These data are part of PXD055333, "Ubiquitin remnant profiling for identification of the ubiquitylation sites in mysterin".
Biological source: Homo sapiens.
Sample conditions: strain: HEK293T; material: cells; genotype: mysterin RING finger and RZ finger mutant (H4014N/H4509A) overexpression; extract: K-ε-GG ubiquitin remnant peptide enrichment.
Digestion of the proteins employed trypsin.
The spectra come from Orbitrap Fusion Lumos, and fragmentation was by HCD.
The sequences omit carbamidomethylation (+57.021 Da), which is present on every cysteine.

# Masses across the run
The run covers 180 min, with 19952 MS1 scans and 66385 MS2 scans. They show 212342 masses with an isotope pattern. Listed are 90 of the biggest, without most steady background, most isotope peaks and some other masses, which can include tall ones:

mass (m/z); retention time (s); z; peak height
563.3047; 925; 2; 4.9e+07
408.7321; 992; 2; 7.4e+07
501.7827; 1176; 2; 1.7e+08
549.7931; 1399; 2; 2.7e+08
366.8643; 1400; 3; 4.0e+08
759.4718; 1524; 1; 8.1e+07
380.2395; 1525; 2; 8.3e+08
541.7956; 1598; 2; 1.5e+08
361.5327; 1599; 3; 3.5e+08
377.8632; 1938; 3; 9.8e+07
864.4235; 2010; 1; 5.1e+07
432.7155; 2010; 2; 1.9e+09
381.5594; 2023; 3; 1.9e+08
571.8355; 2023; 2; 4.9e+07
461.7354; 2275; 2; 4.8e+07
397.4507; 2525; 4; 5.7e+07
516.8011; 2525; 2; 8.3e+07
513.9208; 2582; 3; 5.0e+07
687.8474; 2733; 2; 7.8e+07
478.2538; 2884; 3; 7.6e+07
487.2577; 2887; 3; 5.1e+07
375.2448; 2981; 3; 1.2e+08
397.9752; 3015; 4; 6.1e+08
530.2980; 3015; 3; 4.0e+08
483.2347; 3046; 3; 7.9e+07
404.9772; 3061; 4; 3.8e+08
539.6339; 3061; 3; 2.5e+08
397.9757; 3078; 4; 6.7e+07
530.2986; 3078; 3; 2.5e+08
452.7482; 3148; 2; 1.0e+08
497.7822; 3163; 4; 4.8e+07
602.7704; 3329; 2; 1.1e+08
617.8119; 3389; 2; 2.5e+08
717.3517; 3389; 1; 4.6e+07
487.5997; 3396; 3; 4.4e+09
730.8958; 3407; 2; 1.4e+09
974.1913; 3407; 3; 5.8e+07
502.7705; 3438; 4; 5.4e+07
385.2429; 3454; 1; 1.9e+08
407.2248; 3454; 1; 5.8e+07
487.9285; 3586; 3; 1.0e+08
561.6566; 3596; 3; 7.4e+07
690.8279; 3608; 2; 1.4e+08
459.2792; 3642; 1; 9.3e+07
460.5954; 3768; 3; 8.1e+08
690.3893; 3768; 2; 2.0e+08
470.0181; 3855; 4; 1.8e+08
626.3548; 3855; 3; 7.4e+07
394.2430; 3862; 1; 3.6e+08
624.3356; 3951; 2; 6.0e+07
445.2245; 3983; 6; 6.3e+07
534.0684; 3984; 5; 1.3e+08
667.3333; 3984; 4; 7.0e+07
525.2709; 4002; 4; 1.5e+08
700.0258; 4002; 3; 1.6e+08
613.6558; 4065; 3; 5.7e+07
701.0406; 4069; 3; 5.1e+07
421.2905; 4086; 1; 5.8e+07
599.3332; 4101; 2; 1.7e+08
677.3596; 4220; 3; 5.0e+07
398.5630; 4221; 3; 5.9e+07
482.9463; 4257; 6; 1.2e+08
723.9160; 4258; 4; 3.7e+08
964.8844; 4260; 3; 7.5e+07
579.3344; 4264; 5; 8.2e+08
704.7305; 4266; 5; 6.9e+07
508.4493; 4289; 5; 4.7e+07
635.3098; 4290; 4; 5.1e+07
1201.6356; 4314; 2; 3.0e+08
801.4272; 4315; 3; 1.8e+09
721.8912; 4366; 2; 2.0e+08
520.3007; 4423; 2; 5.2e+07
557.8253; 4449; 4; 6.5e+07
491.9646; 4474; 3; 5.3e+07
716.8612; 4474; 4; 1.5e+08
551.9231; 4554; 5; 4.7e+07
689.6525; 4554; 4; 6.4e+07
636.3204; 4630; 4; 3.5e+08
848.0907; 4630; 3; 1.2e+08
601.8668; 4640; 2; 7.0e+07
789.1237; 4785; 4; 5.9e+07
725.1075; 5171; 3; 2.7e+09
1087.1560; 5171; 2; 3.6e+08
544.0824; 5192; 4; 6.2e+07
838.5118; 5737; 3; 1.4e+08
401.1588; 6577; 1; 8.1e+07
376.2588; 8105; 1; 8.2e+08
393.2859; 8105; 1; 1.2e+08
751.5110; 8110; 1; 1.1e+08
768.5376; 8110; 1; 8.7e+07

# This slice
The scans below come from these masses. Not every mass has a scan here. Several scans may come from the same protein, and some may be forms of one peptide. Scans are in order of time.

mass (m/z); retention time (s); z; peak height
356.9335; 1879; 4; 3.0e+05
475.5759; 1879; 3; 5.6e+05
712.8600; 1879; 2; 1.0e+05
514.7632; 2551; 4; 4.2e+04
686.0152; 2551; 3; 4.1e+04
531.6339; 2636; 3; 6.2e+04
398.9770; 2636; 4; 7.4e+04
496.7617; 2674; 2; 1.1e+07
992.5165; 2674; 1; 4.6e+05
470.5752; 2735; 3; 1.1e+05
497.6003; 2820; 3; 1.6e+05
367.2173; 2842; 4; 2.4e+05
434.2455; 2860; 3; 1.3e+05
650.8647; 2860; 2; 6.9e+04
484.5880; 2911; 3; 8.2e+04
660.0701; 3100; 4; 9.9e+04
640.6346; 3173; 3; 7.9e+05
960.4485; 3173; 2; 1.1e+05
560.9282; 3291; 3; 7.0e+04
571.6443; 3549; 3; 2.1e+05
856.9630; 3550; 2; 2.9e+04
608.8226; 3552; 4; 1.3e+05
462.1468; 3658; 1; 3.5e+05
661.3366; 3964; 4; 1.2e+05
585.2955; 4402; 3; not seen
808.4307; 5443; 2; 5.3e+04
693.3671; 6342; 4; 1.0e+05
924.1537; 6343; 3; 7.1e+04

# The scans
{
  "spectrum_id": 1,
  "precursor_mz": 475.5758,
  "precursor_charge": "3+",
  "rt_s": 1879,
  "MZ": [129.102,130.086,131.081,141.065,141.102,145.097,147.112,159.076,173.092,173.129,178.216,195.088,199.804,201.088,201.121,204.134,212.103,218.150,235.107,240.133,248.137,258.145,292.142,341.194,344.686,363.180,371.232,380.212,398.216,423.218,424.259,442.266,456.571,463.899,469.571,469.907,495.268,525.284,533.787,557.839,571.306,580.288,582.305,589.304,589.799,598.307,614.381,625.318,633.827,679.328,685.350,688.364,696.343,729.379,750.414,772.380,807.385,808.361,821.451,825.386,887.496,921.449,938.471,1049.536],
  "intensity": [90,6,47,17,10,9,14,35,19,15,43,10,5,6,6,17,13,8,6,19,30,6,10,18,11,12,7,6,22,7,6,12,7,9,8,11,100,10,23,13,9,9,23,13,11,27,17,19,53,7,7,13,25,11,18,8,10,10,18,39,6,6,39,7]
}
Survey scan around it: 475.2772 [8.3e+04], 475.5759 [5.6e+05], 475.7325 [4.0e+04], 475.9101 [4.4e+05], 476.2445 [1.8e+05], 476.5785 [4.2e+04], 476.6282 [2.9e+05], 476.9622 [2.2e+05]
Matches:
#1 GTAEKLENSPGHGK 99%
Source protein: Angiomotin-like protein 1 (AMOTL1, Q8IY63)
Fragment annotation: y1-H2O at 129.10 | y1-NH3 at 130.09 | a2 at 131.08 | b2-H2O at 141.07 | internal TA-CO at 145.10 | y1 at 147.11 | b2 at 159.08 | internal TA at 173.09 | internal GH at 195.09 | internal AE at 201.09 | y2 at 204.13 | b3-H2O at 212.10 | internal EK-H2O at 240.13 | y5++ at 248.14 | internal EK at 258.15 | internal PGH at 292.14 | y3 at 341.19 | internal EKL at 371.23 | y4 at 398.22 | internal AEKL at 442.27 | y13+++ at 456.57 | prec-H2O+++ at 469.57 | prec-H2O+++ isotope at 469.91 | y5 at 495.27 | y10++ at 533.79 | y6 at 582.31 | y11-H2O++ at 589.30 | y11-NH3++ at 589.80 | y11++ at 598.31 | y12-NH3++ at 625.32 | y12++ at 633.83 | y7 at 696.34 | b7 at 729.38 | y8-NH3 at 808.36 | y8 at 825.39 | y9-NH3 at 921.45 | y9 at 938.47 | y10-NH3 at 1049.54

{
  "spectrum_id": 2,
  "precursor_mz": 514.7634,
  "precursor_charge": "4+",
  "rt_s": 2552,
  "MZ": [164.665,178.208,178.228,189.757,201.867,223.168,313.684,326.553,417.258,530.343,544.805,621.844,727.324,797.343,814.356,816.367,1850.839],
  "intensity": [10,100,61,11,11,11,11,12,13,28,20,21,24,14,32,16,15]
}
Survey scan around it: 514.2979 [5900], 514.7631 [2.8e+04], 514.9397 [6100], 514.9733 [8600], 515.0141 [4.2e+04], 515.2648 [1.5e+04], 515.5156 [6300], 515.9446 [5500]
Matches:
#1 KPQEEDSPGPSTSSVLK[GG]R 90%
Source protein: Selenoprotein S (SELENOS, Q9BQE4)
Fragment annotation: y2 at 417.26 | y3 at 530.34 | y9++ at 544.81 | y11++ at 621.84 | b6 at 727.32 | b7 at 814.36

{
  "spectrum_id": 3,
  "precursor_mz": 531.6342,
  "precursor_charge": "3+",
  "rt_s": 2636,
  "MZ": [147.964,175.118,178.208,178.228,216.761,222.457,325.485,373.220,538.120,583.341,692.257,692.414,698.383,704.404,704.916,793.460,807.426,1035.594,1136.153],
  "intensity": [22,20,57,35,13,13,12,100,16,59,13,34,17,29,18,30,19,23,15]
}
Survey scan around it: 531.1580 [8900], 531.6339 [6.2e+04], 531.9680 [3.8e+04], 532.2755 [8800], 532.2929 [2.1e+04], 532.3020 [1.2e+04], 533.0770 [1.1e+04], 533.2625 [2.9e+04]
Matches:
#1 ANK[GG]TPLRPLDPTR 90%
Source protein: Eukaryotic translation initiation factor 4 gamma 1 (EIF4G1, Q04637)
Fragment annotation: y1 at 175.12 | y3 at 373.22 | y10++ at 583.34 | internal PLRPLD at 692.41 | y6 at 698.38 | y11++ at 704.40

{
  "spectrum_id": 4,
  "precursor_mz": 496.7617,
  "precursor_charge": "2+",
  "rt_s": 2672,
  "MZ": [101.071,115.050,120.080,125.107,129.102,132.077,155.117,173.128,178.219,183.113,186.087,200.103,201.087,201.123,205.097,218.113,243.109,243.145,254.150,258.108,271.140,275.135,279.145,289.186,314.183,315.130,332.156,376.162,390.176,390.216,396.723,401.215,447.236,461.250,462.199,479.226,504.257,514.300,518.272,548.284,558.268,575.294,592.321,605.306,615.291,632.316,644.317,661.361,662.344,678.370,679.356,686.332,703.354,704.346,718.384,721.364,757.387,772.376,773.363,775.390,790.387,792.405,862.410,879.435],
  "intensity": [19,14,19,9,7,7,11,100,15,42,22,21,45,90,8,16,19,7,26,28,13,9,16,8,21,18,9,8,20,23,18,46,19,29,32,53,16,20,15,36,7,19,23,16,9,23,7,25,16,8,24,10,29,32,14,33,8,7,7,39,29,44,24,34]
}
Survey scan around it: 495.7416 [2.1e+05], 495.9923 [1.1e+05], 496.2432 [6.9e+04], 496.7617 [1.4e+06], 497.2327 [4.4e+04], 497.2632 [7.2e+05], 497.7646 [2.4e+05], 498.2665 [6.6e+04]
Matches:
#1 LSAK[GG]FGGQA 99%
Source protein: Hsc70-interacting protein (ST13, P50502) (or a close relative)
Fragment annotation: imm(Q) at 101.07 | internal GG at 115.05 | imm(F) at 120.08 | a2 at 173.13 | b2-H2O at 183.11 | internal GQ at 186.09 | y2-H2O at 200.10 | y2-NH3 at 201.09 | b2 at 201.12 | internal FG at 205.10 | y2 at 218.11 | internal GGQ at 243.11 | b3-H2O at 254.15 | y3-NH3 at 258.11 | y3 at 275.14 | internal AK[GG] at 314.18 | y4-NH3 at 315.13 | y4 at 332.16 | internal FGGQ at 390.18 | internal K[GG]F at 390.22 | internal SAK[GG] at 401.22 | internal K[GG]FG at 447.24 | internal AK[GG]F at 461.25 | y5-NH3 at 462.20 | y5 at 479.23 | internal K[GG]FGG at 504.26 | b4 at 514.30 | internal AK[GG]FG at 518.27 | internal SAK[GG]F at 548.28 | b5 at 661.36 | y6-NH3 at 704.35 | b6 at 718.38 | y6 at 721.36 | y7 at 792.41 | y8-NH3 at 862.41 | y8 at 879.44

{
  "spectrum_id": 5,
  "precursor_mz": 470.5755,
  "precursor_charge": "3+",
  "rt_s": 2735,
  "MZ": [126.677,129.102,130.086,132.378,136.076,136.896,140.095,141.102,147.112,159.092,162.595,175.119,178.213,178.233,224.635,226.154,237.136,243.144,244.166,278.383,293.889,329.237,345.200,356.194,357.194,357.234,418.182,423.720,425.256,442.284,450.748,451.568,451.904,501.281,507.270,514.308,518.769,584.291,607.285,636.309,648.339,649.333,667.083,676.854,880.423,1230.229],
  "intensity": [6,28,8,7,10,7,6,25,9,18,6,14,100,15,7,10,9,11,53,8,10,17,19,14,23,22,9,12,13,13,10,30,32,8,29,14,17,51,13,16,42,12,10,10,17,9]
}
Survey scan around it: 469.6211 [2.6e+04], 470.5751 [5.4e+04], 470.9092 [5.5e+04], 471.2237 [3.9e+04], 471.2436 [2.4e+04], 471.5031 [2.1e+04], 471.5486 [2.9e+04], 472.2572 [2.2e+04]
Matches:
#1 K[GG]MRPFEGFQR 99%
Source protein: Heterogeneous nuclear ribonucleoprotein U-like protein 1 (HNRNPUL1, Q9BUJ2)
Fragment annotation: y1 at 175.12 | y4 at 507.27 | y8++ at 518.77 | y9++ at 584.29 | y5 at 636.31 | y7 at 880.42

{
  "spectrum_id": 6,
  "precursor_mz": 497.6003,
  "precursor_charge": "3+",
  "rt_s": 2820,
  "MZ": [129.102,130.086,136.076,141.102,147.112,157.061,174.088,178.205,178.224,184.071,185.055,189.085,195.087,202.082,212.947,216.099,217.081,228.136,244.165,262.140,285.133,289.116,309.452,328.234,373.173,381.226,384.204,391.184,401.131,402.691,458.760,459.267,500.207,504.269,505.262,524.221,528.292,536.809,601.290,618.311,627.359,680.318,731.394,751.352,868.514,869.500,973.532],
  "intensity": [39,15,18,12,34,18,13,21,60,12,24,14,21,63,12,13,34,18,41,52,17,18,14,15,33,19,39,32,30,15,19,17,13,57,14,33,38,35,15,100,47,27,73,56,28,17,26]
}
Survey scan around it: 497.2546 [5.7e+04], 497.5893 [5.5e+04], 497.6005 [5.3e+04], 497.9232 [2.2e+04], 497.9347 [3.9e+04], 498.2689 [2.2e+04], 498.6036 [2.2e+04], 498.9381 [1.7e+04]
Matches:
#1 GHNTNVGAIVFHPK 99%
Source protein: U4/U6 small nuclear ribonucleoprotein Prp4 (PRPF4, O43172)
Fragment annotation: y1-H2O at 129.10 | y1-NH3 at 130.09 | y1 at 147.11 | b2 at 195.09 | internal VGA at 228.14 | y2 at 244.17 | y3 at 381.23 | internal VFH at 384.20 | b5 at 524.22 | y4 at 528.29 | y5 at 627.36 | b7 at 680.32 | b8 at 751.35 | y8 at 868.51

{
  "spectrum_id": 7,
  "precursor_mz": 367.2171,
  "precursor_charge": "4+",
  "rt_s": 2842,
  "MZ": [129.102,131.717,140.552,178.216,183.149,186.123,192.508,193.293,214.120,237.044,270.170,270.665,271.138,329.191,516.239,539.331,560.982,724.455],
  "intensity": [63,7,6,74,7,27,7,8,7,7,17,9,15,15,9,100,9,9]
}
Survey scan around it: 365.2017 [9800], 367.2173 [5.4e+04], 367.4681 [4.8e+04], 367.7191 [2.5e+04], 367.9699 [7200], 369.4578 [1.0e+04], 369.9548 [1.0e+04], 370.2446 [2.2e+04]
Matches:
#1 AK[GG]SDLLGKPLGPR 75%
#2 AKSDLLGK[GG]PLGPR 15%
Too few site-determining ions to place the modification firmly.
Source protein: Isoform 2 of Ribonucleoprotein PTB-binding 1 (RAVER1, Q8IY67-2) (or a close relative)
Fragment annotation (best match): y5++ at 270.17 | y3 at 329.19 | b4 at 516.24 | y5 at 539.33 | y7 at 724.46

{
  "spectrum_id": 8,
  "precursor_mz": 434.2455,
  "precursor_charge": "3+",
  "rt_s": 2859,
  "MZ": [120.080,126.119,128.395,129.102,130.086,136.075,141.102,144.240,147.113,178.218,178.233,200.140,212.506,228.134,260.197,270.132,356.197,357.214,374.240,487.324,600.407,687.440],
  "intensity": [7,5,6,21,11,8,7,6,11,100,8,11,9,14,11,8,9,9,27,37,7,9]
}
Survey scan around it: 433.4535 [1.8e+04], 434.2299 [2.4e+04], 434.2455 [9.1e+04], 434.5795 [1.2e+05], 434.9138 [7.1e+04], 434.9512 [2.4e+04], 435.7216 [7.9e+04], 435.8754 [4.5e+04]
Matches:
#1 QQK[GG]DSLINLK 99%
Source protein: CDGSH iron-sulfur domain-containing protein 2 (CISD2, Q8N5K1)
Fragment annotation: y1-H2O at 129.10 | y1-NH3 at 130.09 | y1 at 147.11 | y2 at 260.20 | y3-NH3 at 357.21 | y3 at 374.24 | y4 at 487.32 | y5 at 600.41 | y6 at 687.44

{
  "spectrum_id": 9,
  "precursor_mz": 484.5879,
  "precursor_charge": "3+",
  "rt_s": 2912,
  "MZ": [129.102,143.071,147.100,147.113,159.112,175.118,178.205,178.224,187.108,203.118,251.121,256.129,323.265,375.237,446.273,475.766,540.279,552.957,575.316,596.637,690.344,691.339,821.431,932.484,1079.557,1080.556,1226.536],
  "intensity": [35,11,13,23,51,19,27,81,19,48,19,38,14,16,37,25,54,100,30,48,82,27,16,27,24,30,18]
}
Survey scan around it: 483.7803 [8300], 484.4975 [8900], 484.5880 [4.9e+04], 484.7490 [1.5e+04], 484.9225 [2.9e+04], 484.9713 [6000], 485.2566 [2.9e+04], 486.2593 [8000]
Matches:
#1 VSSVFK[GG]DEATVR 99%
Source protein: Ran GTPase-activating protein 1 (RANGAP1, P46060)
Fragment annotation: a2 at 159.11 | y1 at 175.12 | b2 at 187.11 | b3-H2O at 256.13 | y3 at 375.24 | y4 at 446.27 | y8++ at 540.28 | y5 at 575.32 | y6 at 690.34 | y7 at 932.48 | y8 at 1079.56 | y8 isotope at 1080.56

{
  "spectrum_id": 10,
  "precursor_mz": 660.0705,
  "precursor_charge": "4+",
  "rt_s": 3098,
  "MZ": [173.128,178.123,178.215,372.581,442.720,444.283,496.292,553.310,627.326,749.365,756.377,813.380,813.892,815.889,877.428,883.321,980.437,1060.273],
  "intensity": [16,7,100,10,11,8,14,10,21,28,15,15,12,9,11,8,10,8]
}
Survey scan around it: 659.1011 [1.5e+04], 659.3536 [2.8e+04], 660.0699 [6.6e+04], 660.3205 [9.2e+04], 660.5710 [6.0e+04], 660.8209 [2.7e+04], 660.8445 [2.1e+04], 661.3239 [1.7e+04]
Matches:
#1 RPLEMEQQQAYRPEMK[GG]TEMK 70%
#2 RPLEMEQQQAYRPEMKTEMK[GG] 20%
Too few site-determining ions to place the modification firmly.
Source protein: Heterogeneous nuclear ribonucleoprotein U-like protein 1 (HNRNPUL1, Q9BUJ2)
Fragment annotation (best match): b7++ at 442.72 | b4 at 496.29 | b5 at 627.33 | y11++ at 749.37 | b6 at 756.38 | y12++ at 813.38 | y13++ at 877.43

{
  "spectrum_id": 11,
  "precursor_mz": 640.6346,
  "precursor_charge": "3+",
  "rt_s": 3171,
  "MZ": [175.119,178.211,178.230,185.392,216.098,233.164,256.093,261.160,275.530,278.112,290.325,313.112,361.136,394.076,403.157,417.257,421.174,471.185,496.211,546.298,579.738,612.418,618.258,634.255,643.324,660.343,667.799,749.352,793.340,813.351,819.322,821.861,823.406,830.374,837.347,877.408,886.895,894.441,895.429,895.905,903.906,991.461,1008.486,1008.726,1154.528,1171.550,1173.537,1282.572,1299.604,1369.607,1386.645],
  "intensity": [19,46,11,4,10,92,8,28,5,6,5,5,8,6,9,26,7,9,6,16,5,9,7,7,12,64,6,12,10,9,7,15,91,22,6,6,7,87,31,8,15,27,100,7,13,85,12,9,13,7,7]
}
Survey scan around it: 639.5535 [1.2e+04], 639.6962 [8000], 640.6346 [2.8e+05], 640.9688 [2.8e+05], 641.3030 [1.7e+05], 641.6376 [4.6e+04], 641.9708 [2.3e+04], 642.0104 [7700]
Matches:
#1 IFGTDSQYNAYNEK[GG]R 99%
Source protein: Methylsterol monooxygenase 1 (MSMO1, Q15800)
Fragment annotation: y1 at 175.12 | internal SQ at 216.10 | a2 at 233.16 | b2 at 261.16 | internal YN at 278.11 | internal GTDS at 361.14 | y2 at 417.26 | internal FGTD at 421.17 | y3 at 546.30 | y4-NH3 at 643.32 | y4 at 660.34 | b7 at 749.35 | y12-NH3++ at 793.34 | y13-NH3++ at 821.86 | y5 at 823.41 | y13++ at 830.37 | y6-NH3 at 877.41 | y6 at 894.44 | y14++ at 903.91 | y7-NH3 at 991.46 | y7 at 1008.49 | y8-NH3 at 1154.53 | y8 at 1171.55 | y9-NH3 at 1282.57 | y9 at 1299.60 | y10-NH3 at 1369.61 | y10 at 1386.65

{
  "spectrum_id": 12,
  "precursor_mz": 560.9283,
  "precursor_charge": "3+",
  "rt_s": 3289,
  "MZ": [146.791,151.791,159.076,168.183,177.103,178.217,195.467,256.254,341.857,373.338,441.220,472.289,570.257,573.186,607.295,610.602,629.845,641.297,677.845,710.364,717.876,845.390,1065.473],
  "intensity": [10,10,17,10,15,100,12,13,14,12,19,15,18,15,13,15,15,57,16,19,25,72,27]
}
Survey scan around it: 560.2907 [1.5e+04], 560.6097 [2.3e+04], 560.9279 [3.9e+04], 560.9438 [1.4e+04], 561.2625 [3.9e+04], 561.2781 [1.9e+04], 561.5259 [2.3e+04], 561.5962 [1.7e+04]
Matches:
#1 TGQSK[GG]GYGFAEYMK 90%
Source protein: Isoform 2 of Ribonucleoprotein PTB-binding 1 (RAVER1, Q8IY67-2) (or a close relative)
Fragment annotation: b2 at 159.08 | y3 at 441.22 | y4 at 570.26 | y5 at 641.30 | y7 at 845.39 | y9 at 1065.47

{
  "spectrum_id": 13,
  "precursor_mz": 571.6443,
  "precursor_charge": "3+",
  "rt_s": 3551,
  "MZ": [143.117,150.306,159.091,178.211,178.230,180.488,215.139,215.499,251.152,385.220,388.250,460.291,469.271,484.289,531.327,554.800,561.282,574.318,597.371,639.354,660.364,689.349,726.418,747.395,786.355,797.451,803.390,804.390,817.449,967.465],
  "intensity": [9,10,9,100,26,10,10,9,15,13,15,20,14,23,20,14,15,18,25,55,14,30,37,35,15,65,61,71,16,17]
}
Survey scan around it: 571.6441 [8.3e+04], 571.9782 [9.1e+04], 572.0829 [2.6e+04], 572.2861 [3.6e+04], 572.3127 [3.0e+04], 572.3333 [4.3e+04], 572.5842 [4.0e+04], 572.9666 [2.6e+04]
Matches:
#1 K[GG]VAAIEALNDGELQK 99%
Source protein: Hsc70-interacting protein (ST13, P50502) (or a close relative)
Fragment annotation: y3 at 388.25 | b4 at 484.29 | y5 at 574.32 | b5 at 597.37 | y6 at 689.35 | b6 at 726.42 | y7-NH3 at 786.36 | b7 at 797.45 | y7 at 803.39

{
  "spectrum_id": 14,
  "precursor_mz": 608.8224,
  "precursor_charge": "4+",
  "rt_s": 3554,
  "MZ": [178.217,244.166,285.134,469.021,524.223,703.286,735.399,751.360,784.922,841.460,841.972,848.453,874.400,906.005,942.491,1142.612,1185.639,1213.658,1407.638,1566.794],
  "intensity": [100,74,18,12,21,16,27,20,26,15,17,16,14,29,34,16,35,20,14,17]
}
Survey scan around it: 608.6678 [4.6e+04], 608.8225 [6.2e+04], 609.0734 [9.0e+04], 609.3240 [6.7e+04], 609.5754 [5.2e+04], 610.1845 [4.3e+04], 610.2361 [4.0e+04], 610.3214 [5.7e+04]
Relative to scan 6, the neutral mass is about 941.48 Da heavier. Shared peaks include scan 6's b5, b8 and y2.
Matches:
#1 GHNTNVGAIVFHPK[GG]STVSLDPK 90%
Source protein: U4/U6 small nuclear ribonucleoprotein Prp4 (PRPF4, O43172)
Fragment annotation: y2 at 244.17 | internal FH at 285.13 | b5 at 524.22 | y12++ at 735.40 | b8 at 751.36 | y13++ at 784.92 | y14++ at 841.46 | y10 at 1185.64

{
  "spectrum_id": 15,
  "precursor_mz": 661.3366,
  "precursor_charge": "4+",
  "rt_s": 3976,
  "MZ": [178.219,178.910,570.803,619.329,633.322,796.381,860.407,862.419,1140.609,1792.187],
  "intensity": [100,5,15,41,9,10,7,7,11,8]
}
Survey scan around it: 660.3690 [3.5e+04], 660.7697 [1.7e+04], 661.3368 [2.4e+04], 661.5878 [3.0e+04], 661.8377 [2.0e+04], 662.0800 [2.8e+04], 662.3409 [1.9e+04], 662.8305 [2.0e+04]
Matches:
#1 TEMK[GG]QGAPTSFLPPEASQLKPDR 60%
Source protein: Heterogeneous nuclear ribonucleoprotein U-like protein 1 (HNRNPUL1, Q9BUJ2), if the peptide is right
Fragment annotation: y10++ at 570.80 | y11++ at 619.33 | b7 at 860.41 | y10 at 1140.61

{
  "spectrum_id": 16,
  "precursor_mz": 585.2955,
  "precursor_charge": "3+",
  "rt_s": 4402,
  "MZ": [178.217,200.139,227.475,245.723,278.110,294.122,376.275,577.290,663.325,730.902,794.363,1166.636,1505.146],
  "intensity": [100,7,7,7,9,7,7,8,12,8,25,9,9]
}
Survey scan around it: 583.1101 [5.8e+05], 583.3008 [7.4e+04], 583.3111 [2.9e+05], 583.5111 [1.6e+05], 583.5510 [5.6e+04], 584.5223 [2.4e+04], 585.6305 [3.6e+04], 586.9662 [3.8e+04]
Matches:
#1 YNILGTNAIMDK[GG]MR 60%
Source protein: Heterogeneous nuclear ribonucleoprotein U-like protein 1 (HNRNPUL1, Q9BUJ2), if the peptide is right
Fragment annotation: b2 at 278.11 | y4 at 663.33 | y5 at 794.36

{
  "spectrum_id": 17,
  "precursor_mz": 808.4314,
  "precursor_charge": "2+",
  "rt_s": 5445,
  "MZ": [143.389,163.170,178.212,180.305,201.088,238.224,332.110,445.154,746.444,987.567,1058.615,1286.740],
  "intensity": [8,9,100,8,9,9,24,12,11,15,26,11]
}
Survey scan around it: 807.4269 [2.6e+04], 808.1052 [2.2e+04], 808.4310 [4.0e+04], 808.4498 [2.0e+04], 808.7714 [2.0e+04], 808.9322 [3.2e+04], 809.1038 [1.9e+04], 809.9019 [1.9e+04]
Matches:
#1 [Acetyl]-ASEDIAK[GG]LAETLAK 85%
Source protein: Ran GTPase-activating protein 1 (RANGAP1, P46060)
Fragment annotation: b2 at 201.09 | internal SED at 332.11 | b4 at 445.15 | y8 at 987.57 | y9 at 1058.62 | y11 at 1286.74

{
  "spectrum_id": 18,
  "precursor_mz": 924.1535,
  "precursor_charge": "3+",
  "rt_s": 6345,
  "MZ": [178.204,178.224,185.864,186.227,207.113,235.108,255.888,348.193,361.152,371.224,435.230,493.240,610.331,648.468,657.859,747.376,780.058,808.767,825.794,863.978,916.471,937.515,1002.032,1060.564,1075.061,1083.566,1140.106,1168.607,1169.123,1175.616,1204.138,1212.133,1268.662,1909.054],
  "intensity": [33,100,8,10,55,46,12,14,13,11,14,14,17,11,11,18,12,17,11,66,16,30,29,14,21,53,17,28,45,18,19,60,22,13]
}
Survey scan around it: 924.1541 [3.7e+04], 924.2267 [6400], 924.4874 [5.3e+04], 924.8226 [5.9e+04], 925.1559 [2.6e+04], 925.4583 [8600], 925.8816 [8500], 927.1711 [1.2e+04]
Matches:
#1 SFLSGLYEFPLNKVDSLLHGTFSAK 99%
Source protein: tRNA (adenine(58)-N(1))-methyltransferase non-catalytic subunit TRM6 (TRMT6, Q9UJA5)
Fragment annotation: a2 at 207.11 | b2 at 235.11 | b3 at 348.19 | b4 at 435.23 | y6 at 610.33 | y7 at 747.38 | y16++ at 863.98 | y17++ at 937.52 | y18++ at 1002.03 | y10 at 1060.56 | y19-NH3++ at 1075.06 | y19++ at 1083.57 | y20++ at 1140.11 | y21++ at 1168.61 | y11 at 1175.62 | y22++ at 1212.13 | y23++ at 1268.66

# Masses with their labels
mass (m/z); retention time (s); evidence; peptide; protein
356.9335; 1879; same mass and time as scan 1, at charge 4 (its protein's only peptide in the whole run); GTAEKLENSPGHGK; AMOTL1 (rests on one peptide)
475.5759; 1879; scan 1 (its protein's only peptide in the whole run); GTAEKLENSPGHGK; AMOTL1 (rests on one peptide)
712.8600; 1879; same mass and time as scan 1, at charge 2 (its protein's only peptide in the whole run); GTAEKLENSPGHGK; AMOTL1 (rests on one peptide)
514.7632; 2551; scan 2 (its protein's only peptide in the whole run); KPQEEDSPGPSTSSVLK[GG]R; SELENOS (rests on one peptide)
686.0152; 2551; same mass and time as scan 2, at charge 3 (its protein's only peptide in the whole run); KPQEEDSPGPSTSSVLK[GG]R; SELENOS (rests on one peptide)
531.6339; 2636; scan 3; ANK[GG]TPLRPLDPTR; EIF4G1
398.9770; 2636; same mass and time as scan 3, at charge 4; ANK[GG]TPLRPLDPTR; EIF4G1
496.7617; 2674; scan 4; LSAK[GG]FGGQA; ST13 (or a close relative)
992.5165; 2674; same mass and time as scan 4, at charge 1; LSAK[GG]FGGQA; ST13 (or a close relative)
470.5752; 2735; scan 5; K[GG]MRPFEGFQR; HNRNPUL1
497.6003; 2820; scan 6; GHNTNVGAIVFHPK; PRPF4
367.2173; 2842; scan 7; AK[GG]SDLLGKPLGPR (site uncertain); RAVER1 (or a close relative)
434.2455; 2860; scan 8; QQK[GG]DSLINLK; CISD2
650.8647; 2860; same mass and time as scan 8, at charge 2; QQK[GG]DSLINLK; CISD2
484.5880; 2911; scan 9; VSSVFK[GG]DEATVR; RANGAP1
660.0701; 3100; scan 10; RPLEMEQQQAYRPEMK[GG]TEMK (site uncertain); HNRNPUL1
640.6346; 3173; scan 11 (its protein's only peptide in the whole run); IFGTDSQYNAYNEK[GG]R; MSMO1 (rests on one peptide)
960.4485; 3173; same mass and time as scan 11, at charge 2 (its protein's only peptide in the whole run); IFGTDSQYNAYNEK[GG]R; MSMO1 (rests on one peptide)
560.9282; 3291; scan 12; TGQSK[GG]GYGFAEYMK; RAVER1 (or a close relative)
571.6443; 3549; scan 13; K[GG]VAAIEALNDGELQK; ST13 (or a close relative)
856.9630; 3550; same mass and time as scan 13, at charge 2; K[GG]VAAIEALNDGELQK; ST13 (or a close relative)
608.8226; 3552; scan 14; GHNTNVGAIVFHPK[GG]STVSLDPK; PRPF4
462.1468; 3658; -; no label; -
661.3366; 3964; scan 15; TEMK[GG]QGAPTSFLPPEASQLKPDR (uncertain); HNRNPUL1, if the peptide is right
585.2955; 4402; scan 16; YNILGTNAIMDK[GG]MR (uncertain); HNRNPUL1, if the peptide is right
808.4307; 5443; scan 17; [Acetyl]-ASEDIAK[GG]LAETLAK; RANGAP1
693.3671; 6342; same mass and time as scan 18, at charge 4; SFLSGLYEFPLNKVDSLLHGTFSAK; TRMT6
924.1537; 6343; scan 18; SFLSGLYEFPLNKVDSLLHGTFSAK; TRMT6

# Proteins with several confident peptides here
- Scans 4 and 13: 2 peptides of Hsc70-interacting protein (ST13, P50502). These scans cover residues 118-132 and 361-369 of its 369 residues. Each could also come from a close relative.
- Scans 5 and 10: 2 peptides of Heterogeneous nuclear ribonucleoprotein U-like protein 1 (HNRNPUL1, Q9BUJ2). These scans cover residues 127-146 and 517-526 of its 856 residues. Scans 15 and 16 may belong here too.
- Scans 6 and 14: 2 peptides of U4/U6 small nuclear ribonucleoprotein Prp4 (PRPF4, O43172). These scans cover residues 271-292 of its 522 residues.
- Scans 7 and 12: 2 peptides of Isoform 2 of Ribonucleoprotein PTB-binding 1 (RAVER1, Q8IY67-2). These scans cover residues 169-182 and 189-201 of its 739 residues. Each could also come from a close relative.
- Scans 9 and 17: 2 peptides of Ran GTPase-activating protein 1 (RANGAP1, P46060). These scans cover residues 2-15 and 476-487 of its 587 residues.